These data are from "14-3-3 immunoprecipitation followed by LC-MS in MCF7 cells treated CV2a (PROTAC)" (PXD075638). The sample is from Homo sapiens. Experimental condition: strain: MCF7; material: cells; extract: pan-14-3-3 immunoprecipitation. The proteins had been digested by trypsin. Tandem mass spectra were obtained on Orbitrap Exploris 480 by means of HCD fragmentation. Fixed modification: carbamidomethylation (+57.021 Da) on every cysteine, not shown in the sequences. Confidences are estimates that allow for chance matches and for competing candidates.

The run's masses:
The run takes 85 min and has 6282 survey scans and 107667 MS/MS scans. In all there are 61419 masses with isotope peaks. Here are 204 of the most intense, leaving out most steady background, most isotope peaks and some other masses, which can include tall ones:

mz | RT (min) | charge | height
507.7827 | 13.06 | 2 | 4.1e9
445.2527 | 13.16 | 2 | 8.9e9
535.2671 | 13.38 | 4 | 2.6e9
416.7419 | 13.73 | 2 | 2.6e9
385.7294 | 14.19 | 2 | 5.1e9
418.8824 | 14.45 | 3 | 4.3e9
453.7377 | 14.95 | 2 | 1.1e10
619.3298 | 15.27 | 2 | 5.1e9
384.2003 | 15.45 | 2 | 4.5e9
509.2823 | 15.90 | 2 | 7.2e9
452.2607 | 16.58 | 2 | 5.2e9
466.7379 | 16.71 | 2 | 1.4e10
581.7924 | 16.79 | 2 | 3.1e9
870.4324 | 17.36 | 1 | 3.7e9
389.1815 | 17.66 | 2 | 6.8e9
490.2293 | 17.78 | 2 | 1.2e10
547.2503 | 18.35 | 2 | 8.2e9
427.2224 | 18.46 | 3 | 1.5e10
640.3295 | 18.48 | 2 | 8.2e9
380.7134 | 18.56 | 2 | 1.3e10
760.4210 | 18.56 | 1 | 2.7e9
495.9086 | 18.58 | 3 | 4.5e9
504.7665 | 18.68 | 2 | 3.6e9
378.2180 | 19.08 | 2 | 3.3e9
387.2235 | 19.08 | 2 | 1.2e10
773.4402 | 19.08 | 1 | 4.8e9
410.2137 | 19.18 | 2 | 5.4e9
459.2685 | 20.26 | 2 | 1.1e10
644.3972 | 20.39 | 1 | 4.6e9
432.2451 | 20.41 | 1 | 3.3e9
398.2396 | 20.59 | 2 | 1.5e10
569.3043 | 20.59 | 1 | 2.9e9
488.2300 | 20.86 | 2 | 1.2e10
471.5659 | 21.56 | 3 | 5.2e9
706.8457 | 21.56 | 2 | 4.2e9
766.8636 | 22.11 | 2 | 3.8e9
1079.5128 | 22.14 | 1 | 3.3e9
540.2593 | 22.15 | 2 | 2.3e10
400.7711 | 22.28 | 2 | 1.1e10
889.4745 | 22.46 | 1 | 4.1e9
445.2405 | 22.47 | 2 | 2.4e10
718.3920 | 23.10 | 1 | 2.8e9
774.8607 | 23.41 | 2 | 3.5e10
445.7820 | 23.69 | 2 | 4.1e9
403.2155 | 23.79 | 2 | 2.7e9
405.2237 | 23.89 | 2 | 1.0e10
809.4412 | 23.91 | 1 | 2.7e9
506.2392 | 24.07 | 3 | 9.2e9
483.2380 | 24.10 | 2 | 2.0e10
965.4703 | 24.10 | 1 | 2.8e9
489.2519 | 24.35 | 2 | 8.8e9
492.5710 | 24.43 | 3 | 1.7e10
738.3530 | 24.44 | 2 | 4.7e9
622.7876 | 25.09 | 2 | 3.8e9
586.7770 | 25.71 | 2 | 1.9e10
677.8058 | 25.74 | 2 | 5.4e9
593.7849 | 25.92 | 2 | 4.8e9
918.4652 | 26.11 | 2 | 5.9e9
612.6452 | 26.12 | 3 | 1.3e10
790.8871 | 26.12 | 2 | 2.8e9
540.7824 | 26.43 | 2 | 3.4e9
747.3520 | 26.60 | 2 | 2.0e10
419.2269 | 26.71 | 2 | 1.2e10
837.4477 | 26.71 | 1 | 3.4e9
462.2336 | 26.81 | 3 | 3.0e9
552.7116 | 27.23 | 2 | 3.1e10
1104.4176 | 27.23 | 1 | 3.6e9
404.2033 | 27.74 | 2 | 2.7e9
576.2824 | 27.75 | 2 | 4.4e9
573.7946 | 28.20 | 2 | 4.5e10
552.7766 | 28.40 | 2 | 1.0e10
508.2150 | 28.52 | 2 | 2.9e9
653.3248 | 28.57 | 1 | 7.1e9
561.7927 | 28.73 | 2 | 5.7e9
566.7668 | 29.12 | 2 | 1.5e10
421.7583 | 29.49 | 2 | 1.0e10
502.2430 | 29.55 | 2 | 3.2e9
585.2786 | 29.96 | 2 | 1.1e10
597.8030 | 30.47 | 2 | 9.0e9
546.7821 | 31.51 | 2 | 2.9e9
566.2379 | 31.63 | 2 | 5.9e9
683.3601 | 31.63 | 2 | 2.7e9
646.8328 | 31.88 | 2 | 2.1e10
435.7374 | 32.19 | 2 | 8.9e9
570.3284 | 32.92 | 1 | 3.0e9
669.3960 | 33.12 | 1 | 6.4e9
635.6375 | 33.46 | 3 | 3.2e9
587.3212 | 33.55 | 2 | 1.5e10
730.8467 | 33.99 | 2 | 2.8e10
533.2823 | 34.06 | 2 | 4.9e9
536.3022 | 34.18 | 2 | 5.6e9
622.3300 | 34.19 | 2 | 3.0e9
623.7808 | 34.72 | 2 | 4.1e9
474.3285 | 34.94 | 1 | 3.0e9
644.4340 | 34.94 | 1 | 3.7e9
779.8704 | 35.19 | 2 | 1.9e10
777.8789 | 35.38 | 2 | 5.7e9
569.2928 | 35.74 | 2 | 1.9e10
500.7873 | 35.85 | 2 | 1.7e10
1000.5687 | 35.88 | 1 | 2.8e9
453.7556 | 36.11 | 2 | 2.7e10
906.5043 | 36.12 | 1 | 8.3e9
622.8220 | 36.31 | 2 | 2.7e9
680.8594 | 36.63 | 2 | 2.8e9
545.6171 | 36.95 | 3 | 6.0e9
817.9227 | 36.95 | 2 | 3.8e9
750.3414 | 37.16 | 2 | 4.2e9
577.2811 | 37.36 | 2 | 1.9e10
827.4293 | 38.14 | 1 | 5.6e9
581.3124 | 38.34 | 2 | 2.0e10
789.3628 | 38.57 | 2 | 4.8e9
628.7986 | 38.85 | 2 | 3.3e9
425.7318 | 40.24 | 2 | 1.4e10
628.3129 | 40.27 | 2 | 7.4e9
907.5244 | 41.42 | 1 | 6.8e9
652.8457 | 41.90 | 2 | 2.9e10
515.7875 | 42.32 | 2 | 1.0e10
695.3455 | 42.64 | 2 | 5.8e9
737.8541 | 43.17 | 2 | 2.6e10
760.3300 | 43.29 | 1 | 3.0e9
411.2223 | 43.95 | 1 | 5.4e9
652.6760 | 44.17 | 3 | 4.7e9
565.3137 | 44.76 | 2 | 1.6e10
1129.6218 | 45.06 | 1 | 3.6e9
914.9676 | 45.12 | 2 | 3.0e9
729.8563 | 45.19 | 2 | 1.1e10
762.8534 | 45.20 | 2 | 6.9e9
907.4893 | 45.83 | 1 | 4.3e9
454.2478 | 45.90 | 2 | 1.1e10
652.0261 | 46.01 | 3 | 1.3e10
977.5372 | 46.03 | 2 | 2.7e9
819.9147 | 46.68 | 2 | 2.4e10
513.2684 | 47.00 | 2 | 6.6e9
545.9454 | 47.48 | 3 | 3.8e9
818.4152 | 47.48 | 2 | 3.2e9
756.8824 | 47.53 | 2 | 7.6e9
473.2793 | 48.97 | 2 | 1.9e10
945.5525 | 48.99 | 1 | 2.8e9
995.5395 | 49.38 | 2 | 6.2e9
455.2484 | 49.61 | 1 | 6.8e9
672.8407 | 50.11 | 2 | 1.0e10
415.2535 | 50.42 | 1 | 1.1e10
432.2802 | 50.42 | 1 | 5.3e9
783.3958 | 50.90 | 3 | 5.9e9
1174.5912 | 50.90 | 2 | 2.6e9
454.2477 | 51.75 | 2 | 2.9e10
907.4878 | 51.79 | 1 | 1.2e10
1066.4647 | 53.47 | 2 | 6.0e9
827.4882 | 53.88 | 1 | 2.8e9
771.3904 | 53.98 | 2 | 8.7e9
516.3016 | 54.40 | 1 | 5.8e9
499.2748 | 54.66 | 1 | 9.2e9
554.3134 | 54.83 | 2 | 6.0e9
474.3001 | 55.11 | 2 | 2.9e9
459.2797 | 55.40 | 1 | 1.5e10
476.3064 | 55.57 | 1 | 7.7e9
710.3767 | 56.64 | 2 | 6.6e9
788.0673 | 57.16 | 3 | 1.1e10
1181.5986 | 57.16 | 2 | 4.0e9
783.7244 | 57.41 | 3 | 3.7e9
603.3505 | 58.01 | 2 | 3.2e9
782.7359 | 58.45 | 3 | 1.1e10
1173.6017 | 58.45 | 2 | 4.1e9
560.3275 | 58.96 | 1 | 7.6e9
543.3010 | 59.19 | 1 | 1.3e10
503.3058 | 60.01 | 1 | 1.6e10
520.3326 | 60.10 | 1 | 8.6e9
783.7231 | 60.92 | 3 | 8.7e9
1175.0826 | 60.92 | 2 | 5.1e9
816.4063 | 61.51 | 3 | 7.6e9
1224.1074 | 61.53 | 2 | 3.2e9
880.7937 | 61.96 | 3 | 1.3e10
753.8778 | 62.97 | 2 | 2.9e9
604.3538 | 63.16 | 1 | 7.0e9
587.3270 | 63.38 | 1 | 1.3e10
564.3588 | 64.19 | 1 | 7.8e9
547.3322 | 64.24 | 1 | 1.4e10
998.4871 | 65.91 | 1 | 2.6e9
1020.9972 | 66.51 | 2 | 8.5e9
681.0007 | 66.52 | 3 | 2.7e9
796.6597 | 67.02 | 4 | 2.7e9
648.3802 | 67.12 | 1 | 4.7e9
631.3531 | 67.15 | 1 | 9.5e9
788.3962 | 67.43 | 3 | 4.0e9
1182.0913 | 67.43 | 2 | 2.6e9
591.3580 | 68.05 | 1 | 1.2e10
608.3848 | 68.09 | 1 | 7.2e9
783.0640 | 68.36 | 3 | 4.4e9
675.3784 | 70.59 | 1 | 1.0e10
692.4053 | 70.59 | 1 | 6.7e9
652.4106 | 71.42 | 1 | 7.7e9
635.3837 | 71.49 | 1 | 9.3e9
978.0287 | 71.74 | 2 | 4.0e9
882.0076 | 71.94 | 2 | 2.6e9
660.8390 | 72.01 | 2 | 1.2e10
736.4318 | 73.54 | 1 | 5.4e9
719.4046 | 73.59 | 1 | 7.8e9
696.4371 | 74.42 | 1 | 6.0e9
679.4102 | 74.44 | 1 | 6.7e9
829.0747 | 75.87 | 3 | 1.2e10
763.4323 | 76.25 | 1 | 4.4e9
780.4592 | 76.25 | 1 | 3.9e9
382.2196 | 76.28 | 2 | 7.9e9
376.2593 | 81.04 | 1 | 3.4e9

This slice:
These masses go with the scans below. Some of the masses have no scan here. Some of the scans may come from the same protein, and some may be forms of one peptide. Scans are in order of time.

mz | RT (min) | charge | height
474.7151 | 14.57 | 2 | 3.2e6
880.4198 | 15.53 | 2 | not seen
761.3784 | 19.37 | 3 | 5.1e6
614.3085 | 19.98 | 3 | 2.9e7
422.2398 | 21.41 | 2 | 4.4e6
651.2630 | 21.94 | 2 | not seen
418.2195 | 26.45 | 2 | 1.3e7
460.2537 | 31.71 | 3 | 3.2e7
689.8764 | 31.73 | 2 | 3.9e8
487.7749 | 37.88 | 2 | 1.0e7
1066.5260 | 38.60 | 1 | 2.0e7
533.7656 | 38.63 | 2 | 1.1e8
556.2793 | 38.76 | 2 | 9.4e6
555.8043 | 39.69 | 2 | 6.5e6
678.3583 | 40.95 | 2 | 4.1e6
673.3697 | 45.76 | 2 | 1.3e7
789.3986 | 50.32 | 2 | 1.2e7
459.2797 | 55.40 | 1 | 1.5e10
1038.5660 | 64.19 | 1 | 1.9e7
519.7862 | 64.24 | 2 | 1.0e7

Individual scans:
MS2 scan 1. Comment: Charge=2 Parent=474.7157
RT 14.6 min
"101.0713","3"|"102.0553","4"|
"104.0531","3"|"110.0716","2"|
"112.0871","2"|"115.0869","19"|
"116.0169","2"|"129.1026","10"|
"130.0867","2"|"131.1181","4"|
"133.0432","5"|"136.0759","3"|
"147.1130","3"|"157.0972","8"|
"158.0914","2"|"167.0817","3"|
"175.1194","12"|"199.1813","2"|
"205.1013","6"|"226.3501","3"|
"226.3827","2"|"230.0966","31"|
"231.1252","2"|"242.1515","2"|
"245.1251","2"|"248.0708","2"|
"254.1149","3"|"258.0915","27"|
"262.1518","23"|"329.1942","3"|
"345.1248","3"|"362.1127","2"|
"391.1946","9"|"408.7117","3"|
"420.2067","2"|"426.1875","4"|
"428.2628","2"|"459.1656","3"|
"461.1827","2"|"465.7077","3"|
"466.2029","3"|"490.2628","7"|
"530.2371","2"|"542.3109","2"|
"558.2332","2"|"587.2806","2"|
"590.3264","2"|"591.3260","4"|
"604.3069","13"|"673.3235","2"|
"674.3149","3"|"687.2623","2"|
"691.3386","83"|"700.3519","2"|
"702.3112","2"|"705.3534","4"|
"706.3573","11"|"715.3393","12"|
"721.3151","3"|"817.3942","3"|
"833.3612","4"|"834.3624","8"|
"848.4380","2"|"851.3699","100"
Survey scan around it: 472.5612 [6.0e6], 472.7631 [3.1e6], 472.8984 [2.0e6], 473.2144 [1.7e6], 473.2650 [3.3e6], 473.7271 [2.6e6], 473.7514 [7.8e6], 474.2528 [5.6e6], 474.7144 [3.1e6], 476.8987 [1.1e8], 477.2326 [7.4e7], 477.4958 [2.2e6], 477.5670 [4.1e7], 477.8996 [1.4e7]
Interpretation: PCSNVESR
Conf.: secure, 99%
From: Serine/arginine repetitive matrix protein 2 (SRRM2, Q9UQ35)
Assigned peaks:
imm. E	102.06
imm. R-17	112.09
imm. C(cam)	133.04
y1-17	158.09
y1	175.12
a2	230.10
y2-17	245.13
CS internal	248.07
b2	258.09
y2	262.15
b3	345.12
CSN internal	362.11
y3	391.19
y7^2	426.19
b4	459.17
CSNV internal	461.18
parent-18^2	465.71
parent-17^2	466.20
y4	490.26
a5	530.24
b5	558.23
y5-17	587.28
y5	604.31
y6-18	673.32
y6-17	674.31
y6	691.34
y7-18	833.36
y7	851.37

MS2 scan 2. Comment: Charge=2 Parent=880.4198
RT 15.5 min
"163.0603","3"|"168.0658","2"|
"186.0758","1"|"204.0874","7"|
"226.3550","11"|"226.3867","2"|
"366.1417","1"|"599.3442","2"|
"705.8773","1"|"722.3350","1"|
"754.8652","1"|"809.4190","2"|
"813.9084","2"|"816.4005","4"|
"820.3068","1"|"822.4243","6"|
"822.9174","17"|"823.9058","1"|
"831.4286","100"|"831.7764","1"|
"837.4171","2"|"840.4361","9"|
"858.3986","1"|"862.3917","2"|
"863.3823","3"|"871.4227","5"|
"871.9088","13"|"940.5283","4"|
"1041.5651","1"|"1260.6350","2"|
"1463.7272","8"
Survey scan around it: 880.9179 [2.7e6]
Interpretation: NHSGS(ph)RTPPVALNSSR
Conf.: uncertain, 50%
Lower-ranked matches: NHS(ph)GSRTPPVALNSSR - outside chance, 30%
Positional isomers that this scan does not fully resolve.
From: Serine/arginine repetitive matrix protein 2 (SRRM2, Q9UQ35), if the peptide is right
Assigned peaks, taking the likeliest candidate:
y11^2	599.34
y14-98^2	705.88
b7-98	722.34
y14^2	754.87
b7	820.31
parent-98^2	831.43
parent-18^2	871.42
parent-17^2	871.91
y9	940.53
y10	1041.57

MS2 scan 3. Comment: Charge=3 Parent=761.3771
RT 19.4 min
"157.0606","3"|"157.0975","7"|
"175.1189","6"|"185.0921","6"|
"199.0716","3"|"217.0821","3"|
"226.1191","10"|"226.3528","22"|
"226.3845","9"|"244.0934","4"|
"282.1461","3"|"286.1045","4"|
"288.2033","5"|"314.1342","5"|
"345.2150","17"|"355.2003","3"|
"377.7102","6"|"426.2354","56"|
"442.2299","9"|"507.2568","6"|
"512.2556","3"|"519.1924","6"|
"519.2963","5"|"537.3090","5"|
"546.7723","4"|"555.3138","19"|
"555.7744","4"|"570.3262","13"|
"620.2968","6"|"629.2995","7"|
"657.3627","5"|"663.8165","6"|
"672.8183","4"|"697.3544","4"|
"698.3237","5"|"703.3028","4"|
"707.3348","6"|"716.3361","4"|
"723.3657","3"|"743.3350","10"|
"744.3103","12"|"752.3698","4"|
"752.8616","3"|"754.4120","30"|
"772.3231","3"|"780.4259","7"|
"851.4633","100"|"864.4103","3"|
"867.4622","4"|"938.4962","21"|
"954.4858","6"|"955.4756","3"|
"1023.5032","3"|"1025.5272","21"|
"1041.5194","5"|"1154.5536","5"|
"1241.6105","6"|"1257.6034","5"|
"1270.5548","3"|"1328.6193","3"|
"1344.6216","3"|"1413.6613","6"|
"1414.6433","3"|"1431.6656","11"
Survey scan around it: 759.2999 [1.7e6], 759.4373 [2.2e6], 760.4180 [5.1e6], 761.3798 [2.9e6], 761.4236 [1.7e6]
Interpretation: SPEKLPQSSSSESSPPSPQPTK
Conf.: secure, 99%
From: Serine/arginine repetitive matrix protein 2 (SRRM2, Q9UQ35)
Assigned peaks:
a2	157.10
b2	185.09
SE-18 internal	199.07
SE internal	217.08
PQ internal	226.12
SPP internal	282.15
b3	314.13
y3	345.22
PEK internal	355.20
y7^2	377.71
y8^2	426.24
b4	442.23
PPSPQ internal	507.26
b10-18^2	512.26
b5-18	537.31
b5	555.31
b11-18^2	555.77
y5	570.33
b12-18^2	620.30
b12^2	629.30
y6	657.36
b13-18^2	663.82
b13^2	672.82
b14-18^2	707.33
b14^2	716.34
y15-17^2	743.34
y7	754.41
b7	780.43
y8	851.46
y17^2	864.41
b8	867.46
y9	938.50
b9	954.49
b10-18	1023.50
y10	1025.53
b10	1041.52
y11	1154.55
y12	1241.61
b12	1257.60
y13	1328.62
b13	1344.62
b14-18	1413.66
b14-17	1414.64
b14	1431.67

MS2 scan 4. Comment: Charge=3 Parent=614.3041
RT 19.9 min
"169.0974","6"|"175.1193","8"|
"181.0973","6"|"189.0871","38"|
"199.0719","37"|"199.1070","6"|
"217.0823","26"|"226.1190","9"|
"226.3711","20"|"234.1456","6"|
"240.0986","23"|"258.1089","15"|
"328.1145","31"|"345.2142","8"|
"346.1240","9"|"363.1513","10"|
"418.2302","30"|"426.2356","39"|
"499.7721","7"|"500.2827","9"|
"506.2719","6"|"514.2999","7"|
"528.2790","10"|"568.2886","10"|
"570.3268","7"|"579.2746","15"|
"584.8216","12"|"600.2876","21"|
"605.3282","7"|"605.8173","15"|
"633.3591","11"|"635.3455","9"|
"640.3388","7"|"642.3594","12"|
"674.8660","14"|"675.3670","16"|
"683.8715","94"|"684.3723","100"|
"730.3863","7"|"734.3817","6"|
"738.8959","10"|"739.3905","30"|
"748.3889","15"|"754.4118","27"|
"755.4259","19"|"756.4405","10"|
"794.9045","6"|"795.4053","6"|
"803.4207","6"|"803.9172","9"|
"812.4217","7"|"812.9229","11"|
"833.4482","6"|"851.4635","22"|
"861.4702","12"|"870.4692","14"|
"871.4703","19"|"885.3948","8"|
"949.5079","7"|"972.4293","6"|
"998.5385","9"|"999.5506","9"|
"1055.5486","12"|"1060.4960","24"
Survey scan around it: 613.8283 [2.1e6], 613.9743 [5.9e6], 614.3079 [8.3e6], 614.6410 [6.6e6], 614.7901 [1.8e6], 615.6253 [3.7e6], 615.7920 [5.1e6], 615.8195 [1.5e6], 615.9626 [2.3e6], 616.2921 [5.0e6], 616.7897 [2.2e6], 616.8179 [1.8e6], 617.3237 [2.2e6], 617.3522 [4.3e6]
Compared with scan 3, this peptide measures about 441.22 Da lighter. The peaks in common include scan 3's y3, y5, y7 and y8. Moved by the same mass: scan 3's b8 to 426.24 (b4 here).
Interpretation: LPQSSSSESSPPSPQPTK
Conf.: probable, 90%
From: Serine/arginine repetitive matrix protein 2 (SRRM2, Q9UQ35)
Assigned peaks:
y3	345.21
b4	426.24
y5	570.33
y7	754.41
y8-18	833.45
y8	851.46
b9-18	885.39
b10-18	972.43

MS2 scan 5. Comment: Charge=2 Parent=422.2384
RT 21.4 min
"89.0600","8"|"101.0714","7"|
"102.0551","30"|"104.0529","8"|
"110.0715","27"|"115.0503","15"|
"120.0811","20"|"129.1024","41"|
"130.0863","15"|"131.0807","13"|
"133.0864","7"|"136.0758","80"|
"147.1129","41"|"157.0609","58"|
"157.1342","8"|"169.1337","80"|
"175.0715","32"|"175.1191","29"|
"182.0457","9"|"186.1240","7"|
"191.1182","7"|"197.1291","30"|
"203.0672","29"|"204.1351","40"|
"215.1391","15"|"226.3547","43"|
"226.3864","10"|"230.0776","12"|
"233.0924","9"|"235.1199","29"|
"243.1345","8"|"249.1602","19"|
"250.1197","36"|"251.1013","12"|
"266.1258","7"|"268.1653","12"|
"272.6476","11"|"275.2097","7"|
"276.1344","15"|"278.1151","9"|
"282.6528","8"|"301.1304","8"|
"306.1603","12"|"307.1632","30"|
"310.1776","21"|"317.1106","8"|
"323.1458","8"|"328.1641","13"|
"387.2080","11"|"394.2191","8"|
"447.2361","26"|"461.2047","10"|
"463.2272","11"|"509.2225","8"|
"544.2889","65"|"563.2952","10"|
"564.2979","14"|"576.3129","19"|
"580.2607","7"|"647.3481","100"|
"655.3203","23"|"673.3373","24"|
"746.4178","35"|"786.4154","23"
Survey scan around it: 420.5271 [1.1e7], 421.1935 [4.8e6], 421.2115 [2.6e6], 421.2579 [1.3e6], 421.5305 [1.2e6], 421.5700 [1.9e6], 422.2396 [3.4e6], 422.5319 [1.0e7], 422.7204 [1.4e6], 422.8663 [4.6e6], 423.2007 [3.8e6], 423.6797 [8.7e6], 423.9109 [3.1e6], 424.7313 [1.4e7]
Interpretation: PVALNSSR
Conf.: secure, 98%
From: Serine/arginine repetitive matrix protein 2 (SRRM2, Q9UQ35)
Assigned peaks:
a2	169.13
y1	175.12
b2	197.13
b3	268.17
y4	463.23
y5	576.31
y6	647.35
y7	746.42

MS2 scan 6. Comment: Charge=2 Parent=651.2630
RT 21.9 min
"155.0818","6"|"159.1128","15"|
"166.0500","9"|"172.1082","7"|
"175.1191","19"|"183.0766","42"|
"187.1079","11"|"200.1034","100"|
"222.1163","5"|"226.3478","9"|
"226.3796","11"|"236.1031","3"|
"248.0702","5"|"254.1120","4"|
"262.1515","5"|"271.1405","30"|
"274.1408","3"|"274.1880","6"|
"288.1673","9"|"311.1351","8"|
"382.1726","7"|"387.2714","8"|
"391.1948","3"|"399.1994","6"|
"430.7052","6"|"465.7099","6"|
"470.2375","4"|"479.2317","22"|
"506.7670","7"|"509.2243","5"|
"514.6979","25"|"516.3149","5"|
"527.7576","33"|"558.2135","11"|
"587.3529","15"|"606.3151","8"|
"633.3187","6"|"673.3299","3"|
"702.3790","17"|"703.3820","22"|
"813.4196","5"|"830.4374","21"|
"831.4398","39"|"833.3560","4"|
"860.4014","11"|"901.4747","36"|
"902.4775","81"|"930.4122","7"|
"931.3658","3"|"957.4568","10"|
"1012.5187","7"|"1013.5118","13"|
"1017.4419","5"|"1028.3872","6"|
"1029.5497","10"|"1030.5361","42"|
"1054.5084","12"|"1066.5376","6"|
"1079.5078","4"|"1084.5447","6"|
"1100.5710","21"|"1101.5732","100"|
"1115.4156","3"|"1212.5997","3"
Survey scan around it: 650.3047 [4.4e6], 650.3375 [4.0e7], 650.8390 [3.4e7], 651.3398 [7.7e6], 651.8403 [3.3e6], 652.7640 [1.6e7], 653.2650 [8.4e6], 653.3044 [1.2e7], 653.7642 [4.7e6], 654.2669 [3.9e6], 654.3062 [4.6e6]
Relative to scan 1, this peptide measures about 353.09 Da heavier. Recurring here: that scan's y1, y2 and y3.
Interpretation: SVSPCS(ph)NVESR
Conf.: probable, 85%
From: Serine/arginine repetitive matrix protein 2 (SRRM2, Q9UQ35)
Assigned peaks:
a2	159.11
y1	175.12
b2	187.11
y2	262.15
b3	274.14
y3	391.19
y8-98^2	465.71
y9-98^2	509.22
y8^2	514.70
y9^2	558.21
y6-98	673.33
y7-98	833.36
y8-98	930.41
y9-98	1017.44
y8	1028.39
y9	1115.42

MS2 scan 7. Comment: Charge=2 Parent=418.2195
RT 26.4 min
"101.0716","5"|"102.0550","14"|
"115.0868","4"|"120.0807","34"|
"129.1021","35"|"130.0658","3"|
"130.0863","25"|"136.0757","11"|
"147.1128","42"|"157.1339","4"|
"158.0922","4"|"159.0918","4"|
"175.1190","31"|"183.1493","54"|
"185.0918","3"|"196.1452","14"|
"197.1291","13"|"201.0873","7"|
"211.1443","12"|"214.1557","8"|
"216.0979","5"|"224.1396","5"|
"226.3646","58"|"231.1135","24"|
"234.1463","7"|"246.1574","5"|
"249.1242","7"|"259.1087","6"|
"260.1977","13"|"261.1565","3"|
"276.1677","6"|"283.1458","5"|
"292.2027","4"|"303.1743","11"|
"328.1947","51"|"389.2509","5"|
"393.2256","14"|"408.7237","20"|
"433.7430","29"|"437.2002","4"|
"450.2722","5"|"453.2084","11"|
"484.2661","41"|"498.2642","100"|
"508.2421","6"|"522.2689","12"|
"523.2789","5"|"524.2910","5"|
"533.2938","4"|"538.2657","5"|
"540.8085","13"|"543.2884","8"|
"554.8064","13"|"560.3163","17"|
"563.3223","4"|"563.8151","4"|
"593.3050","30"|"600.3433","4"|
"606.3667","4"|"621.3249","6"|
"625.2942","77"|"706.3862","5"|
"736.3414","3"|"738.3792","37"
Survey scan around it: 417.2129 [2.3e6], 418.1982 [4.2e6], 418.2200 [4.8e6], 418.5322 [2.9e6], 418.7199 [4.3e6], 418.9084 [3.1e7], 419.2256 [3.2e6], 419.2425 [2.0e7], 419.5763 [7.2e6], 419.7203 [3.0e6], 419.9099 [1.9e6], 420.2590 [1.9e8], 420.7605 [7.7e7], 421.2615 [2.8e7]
Interpretation: PLSAYER
Conf.: probable, 90%
From: Serine/arginine repetitive matrix protein 2 (SRRM2, Q9UQ35)
Assigned peaks:
imm. E	102.06
imm. Y	136.08
y1-17	158.09
y1	175.12
a2	183.15
b2	211.14
y4	538.27
y5	625.29
y6	738.38

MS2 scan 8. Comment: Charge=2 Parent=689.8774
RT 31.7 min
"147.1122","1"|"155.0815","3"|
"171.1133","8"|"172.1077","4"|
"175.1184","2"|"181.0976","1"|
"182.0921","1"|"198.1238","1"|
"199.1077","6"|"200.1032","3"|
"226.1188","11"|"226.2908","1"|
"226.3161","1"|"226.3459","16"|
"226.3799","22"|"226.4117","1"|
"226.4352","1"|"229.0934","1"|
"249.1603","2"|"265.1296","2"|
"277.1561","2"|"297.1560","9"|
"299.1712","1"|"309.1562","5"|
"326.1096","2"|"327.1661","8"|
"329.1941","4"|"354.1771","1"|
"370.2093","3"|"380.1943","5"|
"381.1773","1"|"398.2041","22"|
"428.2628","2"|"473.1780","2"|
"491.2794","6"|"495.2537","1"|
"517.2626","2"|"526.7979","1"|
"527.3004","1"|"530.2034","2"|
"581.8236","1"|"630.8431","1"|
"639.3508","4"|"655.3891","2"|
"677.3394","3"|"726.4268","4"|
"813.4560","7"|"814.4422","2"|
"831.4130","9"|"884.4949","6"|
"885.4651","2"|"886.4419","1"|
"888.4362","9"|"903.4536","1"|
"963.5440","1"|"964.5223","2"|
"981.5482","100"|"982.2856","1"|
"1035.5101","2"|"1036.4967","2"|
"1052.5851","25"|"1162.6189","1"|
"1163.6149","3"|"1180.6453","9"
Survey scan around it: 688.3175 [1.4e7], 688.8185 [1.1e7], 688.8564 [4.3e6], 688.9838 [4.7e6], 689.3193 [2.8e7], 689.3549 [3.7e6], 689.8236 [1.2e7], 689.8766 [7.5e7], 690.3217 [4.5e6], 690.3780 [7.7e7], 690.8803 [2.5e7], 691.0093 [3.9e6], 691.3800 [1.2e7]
Interpretation: TPQAPASANLVGPR
Conf.: secure, 99%
From: Serine/arginine repetitive matrix protein 2 (SRRM2, Q9UQ35)
Assigned peaks:
GP internal	155.08
a2	171.11
QA-28 internal	172.11
y1	175.12
b2-18	181.10
PQ-28 internal	198.12
b2	199.11
QA internal	200.10
PQ internal	226.12
PQA internal	297.16
a3	299.17
b3-18	309.16
b3	327.17
y3	329.19
a4	370.21
b4-18	380.19
b4-17	381.18
b4	398.20
y4	428.26
y10^2	491.28
b5	495.25
y11^2	526.80
y11^2 M+1	527.30
y12-18^2	581.82
y13-17^2	630.84
y13^2	639.35
y6	655.39
y7	726.43
y8	813.46
y9	884.49
y10-18	963.54
y10-17	964.52
y10	981.55
y11	1052.59
y12-17	1163.61
y12	1180.65
Another precursor seems to contribute: GGGGNFGPGPGSNFR, charge 2, m/z 689.32; its peaks: b4 229.09, y6 677.34, y8 831.41, y9 888.44

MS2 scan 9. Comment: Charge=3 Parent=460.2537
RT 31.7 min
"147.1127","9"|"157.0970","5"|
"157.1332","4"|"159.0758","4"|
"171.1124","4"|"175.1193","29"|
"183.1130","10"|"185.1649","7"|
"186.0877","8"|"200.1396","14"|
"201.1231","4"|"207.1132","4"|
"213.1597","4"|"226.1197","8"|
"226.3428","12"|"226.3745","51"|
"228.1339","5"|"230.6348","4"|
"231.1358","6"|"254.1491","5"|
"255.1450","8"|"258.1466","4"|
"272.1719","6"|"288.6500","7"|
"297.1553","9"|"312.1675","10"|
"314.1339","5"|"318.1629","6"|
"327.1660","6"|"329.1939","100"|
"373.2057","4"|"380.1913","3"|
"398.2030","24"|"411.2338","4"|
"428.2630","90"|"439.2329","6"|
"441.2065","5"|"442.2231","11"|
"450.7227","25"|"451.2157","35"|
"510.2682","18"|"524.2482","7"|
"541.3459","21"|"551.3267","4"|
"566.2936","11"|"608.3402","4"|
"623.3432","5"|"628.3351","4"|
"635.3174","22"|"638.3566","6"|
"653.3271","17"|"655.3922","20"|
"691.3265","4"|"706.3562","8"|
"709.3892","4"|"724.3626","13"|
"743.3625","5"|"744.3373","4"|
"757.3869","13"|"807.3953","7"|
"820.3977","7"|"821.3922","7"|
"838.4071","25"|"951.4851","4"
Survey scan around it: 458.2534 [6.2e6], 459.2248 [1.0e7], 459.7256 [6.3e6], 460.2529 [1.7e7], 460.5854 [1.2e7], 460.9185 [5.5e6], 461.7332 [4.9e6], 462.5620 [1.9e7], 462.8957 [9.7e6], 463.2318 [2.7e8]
The same neutral mass as scan 8, at another charge and at about the same time. Shared peaks include that scan's b3, b4, y1, y3, y4 and y6.
Interpretation: TPQAPASANLVGPR
Conf.: secure, 99%
From: Serine/arginine repetitive matrix protein 2 (SRRM2, Q9UQ35)
Assigned peaks:
VG internal	157.10
AS internal	159.08
a2	171.11
y1	175.12
LV-28 internal	185.16
AN internal	186.09
NL-28 internal	200.14
LV internal	213.16
PQ internal	226.12
NL internal	228.13
VGP internal	254.15
y2-17	255.15
y2	272.17
PQA internal	297.16
y3-17	312.17
b3	327.17
y3	329.19
b4-18	380.19
b4	398.20
y4-17	411.23
y4	428.26
PASAN internal	441.21
y5	541.35
b6	566.29
b7-18	635.32
y6-17	638.36
b7	653.33
y6	655.39
b8-18	706.36
b8	724.36
b9-18	820.40
b9	838.41
b10	951.49

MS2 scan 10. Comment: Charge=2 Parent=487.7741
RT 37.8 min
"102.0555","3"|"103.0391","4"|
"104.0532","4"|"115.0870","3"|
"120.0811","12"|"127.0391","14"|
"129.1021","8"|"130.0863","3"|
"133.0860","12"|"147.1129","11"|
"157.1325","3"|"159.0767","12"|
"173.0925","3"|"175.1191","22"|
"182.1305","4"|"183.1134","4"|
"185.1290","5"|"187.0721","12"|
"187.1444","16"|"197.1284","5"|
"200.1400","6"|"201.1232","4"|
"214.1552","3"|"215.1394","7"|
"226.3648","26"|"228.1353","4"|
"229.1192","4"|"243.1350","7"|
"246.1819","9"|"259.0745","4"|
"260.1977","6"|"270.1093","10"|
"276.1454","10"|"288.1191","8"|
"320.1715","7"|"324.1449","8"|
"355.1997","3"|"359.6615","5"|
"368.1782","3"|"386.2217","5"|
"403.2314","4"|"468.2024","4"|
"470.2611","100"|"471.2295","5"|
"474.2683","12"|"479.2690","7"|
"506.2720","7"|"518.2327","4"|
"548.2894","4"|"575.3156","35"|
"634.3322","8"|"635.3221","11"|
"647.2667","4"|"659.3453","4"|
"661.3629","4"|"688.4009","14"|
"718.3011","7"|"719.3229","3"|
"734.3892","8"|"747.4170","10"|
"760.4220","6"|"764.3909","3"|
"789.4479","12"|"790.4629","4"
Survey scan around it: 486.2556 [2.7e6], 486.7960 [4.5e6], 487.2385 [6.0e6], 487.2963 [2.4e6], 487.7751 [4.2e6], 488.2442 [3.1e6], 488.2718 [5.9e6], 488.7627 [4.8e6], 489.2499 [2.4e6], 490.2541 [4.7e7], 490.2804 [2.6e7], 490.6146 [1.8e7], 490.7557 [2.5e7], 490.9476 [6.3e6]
Interpretation: EALIQCLK
Conf.: uncertain, 45%
Lower-ranked matches: QVLGAPSFR - outside chance, 10%
The evidence is split between these peptides.
From: CDK5 regulatory subunit-associated protein 2 (CDK5RAP2, Q96SN8), if the peptide is right
Assigned peaks, taking the likeliest candidate:
a1	102.06
y1-18	129.10
y1-17	130.09
y1	147.11
a2	173.09
y2	260.20
y4	548.29
y5	661.36
Another precursor seems to contribute: DATLTALDR, charge 2, m/z 488.26; its peaks: y1 175.12, b2 187.07, b3 288.12, y3 403.23, y4 474.27, y5 575.32, y6 688.40, y7 789.45

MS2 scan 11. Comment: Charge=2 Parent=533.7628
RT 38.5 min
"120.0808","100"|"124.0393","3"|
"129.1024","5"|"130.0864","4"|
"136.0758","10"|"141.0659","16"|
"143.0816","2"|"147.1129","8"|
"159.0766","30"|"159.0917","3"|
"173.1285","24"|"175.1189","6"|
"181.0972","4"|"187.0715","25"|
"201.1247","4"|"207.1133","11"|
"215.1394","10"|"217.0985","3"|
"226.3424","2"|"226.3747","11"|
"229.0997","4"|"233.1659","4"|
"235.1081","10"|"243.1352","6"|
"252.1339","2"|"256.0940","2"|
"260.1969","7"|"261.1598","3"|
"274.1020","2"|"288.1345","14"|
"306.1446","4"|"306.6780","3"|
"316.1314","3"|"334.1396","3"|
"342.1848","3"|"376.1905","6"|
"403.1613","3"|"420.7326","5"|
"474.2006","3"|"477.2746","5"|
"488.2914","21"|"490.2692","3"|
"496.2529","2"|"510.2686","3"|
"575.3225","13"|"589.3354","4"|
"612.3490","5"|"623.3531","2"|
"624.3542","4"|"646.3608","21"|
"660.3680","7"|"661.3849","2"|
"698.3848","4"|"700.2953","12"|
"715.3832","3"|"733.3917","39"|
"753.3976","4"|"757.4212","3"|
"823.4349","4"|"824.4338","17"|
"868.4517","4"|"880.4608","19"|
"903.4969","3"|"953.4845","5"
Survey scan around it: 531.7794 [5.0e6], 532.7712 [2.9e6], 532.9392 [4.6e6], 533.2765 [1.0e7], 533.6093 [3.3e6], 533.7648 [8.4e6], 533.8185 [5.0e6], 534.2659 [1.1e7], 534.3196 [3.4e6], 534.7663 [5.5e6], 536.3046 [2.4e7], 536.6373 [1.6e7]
Interpretation: GEFSASPMLK
Conf.: probable, 90%
From: Serine/arginine repetitive matrix protein 2 (SRRM2, Q9UQ35)
Assigned peaks:
imm. F	120.08
y1-18	129.10
y1-17	130.09
y1	147.11
a2	159.08
b2	187.07
FS-28 internal	207.11
FS-18 internal	217.10
PM internal	229.10
FS internal	235.11
y2	260.20
a3	306.14
b3-18	316.13
b3	334.14
PML internal	342.18
b4-18	403.16
b5-18	474.20
y4	488.29
y9-18^2	496.25
y5	575.32
y6	646.36
y7-18	715.38
y7	733.39
y8	880.46

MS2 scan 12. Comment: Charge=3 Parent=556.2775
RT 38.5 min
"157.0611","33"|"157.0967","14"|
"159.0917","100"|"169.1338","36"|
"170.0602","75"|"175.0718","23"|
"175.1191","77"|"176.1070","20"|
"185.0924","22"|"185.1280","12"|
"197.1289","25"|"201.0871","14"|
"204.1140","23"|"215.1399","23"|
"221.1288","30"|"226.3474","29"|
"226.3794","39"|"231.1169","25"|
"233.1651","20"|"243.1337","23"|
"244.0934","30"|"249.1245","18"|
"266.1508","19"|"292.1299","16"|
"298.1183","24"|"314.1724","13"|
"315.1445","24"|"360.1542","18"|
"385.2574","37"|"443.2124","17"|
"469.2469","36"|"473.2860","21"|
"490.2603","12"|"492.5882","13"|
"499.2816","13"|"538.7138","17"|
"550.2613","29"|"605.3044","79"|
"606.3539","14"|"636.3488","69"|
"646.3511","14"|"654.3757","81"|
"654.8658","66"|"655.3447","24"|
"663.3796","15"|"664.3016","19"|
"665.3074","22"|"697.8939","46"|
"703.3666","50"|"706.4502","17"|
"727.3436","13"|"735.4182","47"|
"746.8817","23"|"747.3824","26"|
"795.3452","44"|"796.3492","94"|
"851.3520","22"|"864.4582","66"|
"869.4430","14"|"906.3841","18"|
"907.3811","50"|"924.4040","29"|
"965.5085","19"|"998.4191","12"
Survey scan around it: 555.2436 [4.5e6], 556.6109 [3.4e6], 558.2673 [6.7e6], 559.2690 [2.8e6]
Interpretation: SSSPVTELASRS(ph)PIR
Conf.: favoured, 80%
Lower-ranked matches: SSSPVTELAS(ph)RSPIR - outside chance, 10%
Positional isomers that this scan does not fully resolve.
From: Serine/arginine repetitive matrix protein 2 (SRRM2, Q9UQ35)
Assigned peaks, taking the likeliest candidate:
b2-18	157.06
b2	175.07
y1	175.12
b3-18	244.09
ELA internal	314.17
y3	385.26
y12^3	469.25
y8^2	490.26
y10^2	605.30
y12-98^2	654.38
y13-98^2	697.89
y12^2	703.37
y13^2	746.88
y13^2 M+1	747.38

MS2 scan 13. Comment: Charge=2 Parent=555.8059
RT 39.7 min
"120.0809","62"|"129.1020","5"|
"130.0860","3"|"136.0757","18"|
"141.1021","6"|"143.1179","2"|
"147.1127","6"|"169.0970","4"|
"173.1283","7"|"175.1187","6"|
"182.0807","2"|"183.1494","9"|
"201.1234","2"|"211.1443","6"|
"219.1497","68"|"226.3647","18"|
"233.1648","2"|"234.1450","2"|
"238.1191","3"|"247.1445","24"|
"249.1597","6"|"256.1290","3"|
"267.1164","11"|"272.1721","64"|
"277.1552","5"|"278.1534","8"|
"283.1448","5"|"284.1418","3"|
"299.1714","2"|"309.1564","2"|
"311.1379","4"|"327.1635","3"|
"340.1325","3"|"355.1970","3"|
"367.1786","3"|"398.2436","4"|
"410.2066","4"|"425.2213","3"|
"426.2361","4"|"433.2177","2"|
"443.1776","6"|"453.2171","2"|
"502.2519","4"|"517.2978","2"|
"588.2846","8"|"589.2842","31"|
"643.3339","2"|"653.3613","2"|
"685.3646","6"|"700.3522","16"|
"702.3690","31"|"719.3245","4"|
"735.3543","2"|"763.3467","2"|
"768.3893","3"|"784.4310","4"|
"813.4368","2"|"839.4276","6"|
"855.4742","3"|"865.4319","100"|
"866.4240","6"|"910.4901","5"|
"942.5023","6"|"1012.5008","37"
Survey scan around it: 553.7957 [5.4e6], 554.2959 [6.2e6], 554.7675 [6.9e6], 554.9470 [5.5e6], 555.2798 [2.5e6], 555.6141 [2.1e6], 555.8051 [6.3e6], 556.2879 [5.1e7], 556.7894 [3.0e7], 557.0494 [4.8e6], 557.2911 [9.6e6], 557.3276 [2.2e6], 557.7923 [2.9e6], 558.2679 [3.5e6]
Interpretation: APSAVNLADPR
Conf.: probable, 90%
From: Serine/arginine repetitive matrix protein 2 (SRRM2, Q9UQ35)
Assigned peaks:
a2	141.10
b2	169.10
y1	175.12
b3-18	238.12
b3	256.13
y2	272.17
y5-18^2	277.16
a4	299.17
b4-18	309.16
b4	327.16
b5	426.24
b7	653.36
y6	685.36
y7	784.43
b9	839.43
y8	855.47
y9	942.50

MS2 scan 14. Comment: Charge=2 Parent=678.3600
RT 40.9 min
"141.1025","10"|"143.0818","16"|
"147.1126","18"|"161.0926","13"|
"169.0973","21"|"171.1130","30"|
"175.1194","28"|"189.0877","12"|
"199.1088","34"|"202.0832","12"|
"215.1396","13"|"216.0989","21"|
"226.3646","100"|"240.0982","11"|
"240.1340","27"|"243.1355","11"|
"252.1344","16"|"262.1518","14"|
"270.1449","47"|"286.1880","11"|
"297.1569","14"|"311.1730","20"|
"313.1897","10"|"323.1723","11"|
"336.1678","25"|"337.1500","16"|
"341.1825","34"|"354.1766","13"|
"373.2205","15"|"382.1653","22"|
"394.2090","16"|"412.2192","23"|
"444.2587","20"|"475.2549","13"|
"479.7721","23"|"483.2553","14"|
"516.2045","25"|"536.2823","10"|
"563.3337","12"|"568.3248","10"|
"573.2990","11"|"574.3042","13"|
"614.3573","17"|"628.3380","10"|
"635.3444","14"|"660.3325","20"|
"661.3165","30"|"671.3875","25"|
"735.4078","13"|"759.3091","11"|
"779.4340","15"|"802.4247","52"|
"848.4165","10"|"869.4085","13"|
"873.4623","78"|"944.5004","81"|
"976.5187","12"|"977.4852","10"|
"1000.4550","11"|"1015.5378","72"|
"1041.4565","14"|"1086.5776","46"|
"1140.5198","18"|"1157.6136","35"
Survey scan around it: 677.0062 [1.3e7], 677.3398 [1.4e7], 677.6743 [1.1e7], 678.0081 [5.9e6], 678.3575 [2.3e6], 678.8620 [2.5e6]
Interpretation: TPAAAAAMNLASPR(me)
Conf.: favoured, 65%
From: Serine/arginine repetitive matrix protein 2 (SRRM2, Q9UQ35), if the peptide is right
Assigned peaks:
PA-28 internal	141.10
AA internal	143.08
PA internal	169.10
a2	171.11
b2	199.11
PAA internal	240.13
b3-18	252.13
b3	270.14
y2	286.19
PAAA internal	311.17
a4	313.19
b4-18	323.17
b4	341.18
y3	373.22
b5-18	394.21
b5	412.22
y4	444.26
b6	483.26
b7-18	536.28
y6	671.39
y7	802.42
y8	873.46
y9	944.50
y10	1015.54
y11	1086.58
y12	1157.61

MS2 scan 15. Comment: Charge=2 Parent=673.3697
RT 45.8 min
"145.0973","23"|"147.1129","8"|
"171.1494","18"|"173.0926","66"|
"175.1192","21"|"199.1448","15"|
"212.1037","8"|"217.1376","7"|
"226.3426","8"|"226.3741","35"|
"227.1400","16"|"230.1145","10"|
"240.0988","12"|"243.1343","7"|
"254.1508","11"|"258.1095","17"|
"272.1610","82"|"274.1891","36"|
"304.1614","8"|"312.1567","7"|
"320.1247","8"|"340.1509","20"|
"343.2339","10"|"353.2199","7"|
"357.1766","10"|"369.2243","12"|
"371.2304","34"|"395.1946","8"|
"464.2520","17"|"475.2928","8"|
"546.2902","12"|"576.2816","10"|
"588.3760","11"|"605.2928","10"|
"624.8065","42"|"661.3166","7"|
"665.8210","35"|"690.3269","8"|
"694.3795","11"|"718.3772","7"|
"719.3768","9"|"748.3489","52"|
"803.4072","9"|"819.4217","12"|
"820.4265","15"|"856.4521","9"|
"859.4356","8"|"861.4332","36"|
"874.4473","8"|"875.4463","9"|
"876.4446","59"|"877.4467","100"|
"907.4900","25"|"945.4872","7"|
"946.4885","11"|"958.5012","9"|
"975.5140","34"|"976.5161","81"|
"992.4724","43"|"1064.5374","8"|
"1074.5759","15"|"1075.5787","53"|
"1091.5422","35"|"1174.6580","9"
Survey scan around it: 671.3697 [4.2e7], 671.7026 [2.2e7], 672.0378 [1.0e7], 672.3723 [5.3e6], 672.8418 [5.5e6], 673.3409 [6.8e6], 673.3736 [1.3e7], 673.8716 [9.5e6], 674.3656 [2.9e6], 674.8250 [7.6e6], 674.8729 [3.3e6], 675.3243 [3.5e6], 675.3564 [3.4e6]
Interpretation: TAVVVGTITDDVR
Conf.: secure, 99%
From: Large ribosomal subunit protein eL18 (RPL18, Q07020)
Assigned peaks:
a2	145.10
b2	173.09
y1	175.12
b3-18	254.15
b3	272.16
y2	274.19
a4	343.23
b4-18	353.22
b4	371.23
y5	605.29
y6	718.38
y7	819.42
y8	876.44
y9	975.51
y10	1074.58

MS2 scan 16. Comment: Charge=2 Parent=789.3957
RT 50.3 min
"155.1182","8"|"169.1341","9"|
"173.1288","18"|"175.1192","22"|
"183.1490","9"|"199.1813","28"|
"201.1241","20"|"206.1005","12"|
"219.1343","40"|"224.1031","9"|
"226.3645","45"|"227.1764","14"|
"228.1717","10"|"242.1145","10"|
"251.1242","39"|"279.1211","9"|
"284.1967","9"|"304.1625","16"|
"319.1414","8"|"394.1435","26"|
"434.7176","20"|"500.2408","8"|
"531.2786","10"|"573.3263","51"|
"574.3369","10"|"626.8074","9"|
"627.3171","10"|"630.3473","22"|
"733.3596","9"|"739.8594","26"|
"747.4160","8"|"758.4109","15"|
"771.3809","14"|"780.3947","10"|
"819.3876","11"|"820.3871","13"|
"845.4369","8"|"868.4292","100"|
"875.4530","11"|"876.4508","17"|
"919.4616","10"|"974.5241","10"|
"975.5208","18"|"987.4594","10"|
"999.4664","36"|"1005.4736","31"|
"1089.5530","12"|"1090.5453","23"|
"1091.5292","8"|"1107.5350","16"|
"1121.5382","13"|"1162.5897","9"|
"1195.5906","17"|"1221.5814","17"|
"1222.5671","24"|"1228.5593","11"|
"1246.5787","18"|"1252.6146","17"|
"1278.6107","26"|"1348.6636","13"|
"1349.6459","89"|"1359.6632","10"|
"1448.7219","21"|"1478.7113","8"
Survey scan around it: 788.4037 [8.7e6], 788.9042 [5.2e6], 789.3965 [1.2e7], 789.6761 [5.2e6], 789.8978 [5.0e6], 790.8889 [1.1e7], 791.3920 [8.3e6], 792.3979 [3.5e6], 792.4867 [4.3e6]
Interpretation: SKDSLVQSCPGSLSL
Conf.: secure, 99%
From: Serine/arginine repetitive matrix protein 2 (SRRM2, Q9UQ35)
Assigned peaks:
y2-18	201.12
y2	219.13
PGS-18 internal	224.10
PGS internal	242.11
b5	531.28
y6	573.33
b6	630.35
y7	733.36
b7	758.41
parent-18^2	780.39
y8	820.39
b8	845.44
b9-18	987.46
b9	1005.47
b12-18	1228.56
b12	1246.58
b13	1359.66

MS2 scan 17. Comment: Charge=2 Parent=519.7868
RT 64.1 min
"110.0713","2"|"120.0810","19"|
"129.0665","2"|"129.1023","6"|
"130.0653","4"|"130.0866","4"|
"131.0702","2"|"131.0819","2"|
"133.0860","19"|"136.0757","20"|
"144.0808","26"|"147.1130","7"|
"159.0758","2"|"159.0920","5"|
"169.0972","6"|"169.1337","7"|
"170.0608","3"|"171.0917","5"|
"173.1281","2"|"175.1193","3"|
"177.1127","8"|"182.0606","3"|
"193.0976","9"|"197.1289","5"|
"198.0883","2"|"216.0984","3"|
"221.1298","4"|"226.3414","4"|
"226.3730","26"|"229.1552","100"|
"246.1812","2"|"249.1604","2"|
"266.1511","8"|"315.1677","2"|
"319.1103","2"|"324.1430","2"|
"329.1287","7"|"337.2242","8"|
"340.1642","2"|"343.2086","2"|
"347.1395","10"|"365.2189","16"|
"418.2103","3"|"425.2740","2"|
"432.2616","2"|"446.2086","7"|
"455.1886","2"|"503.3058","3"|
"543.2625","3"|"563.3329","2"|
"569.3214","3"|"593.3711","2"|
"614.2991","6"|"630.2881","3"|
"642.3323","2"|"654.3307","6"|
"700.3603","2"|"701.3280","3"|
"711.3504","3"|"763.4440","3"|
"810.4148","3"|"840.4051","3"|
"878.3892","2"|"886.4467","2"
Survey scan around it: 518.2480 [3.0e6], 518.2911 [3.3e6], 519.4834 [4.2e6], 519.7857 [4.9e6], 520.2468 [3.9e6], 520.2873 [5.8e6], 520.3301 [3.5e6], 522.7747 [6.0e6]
Interpretation: MSQVPAPVPL
Conf.: secure, 99%
From: Serine/arginine repetitive matrix protein 2 (SRRM2, Q9UQ35)
Assigned peaks:
y2	229.16
PAP internal	266.15
SQV internal	315.17
b3-18	329.13
b3	347.14
VPAP internal	365.22
a4	418.21
y4	425.27
b4	446.21
b5	543.26
y6	593.37
b6	614.30
b7	711.35
b8	810.41

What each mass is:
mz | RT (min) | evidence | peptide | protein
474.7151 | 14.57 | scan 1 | PCSNVESR | SRRM2
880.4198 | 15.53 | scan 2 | NHSGS(ph)RTPPVALNSSR (only a guess) | SRRM2, if the peptide is right
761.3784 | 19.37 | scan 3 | SPEKLPQSSSSESSPPSPQPTK | SRRM2
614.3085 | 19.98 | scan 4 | LPQSSSSESSPPSPQPTK | SRRM2
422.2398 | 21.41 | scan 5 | PVALNSSR | SRRM2
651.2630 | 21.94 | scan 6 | SVSPCS(ph)NVESR | SRRM2
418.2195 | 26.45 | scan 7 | PLSAYER | SRRM2
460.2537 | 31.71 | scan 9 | TPQAPASANLVGPR | SRRM2
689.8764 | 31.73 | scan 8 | TPQAPASANLVGPR | SRRM2
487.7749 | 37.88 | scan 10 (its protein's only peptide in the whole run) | EALIQCLK (only a guess) | CDK5RAP2, if the peptide is right (rests on one peptide)
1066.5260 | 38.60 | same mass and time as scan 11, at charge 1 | GEFSASPMLK | SRRM2
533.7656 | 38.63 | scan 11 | GEFSASPMLK | SRRM2
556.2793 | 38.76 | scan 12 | SSSPVTELASRS(ph)PIR (site uncertain) | SRRM2
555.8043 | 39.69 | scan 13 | APSAVNLADPR | SRRM2
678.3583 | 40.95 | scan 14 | TPAAAAAMNLASPR(me) (uncertain) | SRRM2, if the peptide is right
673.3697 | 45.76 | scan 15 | TAVVVGTITDDVR | RPL18
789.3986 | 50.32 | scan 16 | SKDSLVQSCPGSLSL | SRRM2
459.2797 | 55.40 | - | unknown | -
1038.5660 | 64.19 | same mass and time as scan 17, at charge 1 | MSQVPAPVPL | SRRM2
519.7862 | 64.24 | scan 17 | MSQVPAPVPL | SRRM2

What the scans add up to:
- Scans 1, 3, 4, 5, 6, 7, 8, 9, 11, 12, 13, 16 and 17: 12 peptides of Serine/arginine repetitive matrix protein 2 (SRRM2, Q9UQ35). These scans cover residues 408-429, 952-962, 1021-1035, 1101-1115, 1119-1128, 2106-2113, 2208-2217, 2278-2288, 2329-2342 and 2386-2392 of its 2752 residues. Scans 2 and 14 may belong here too.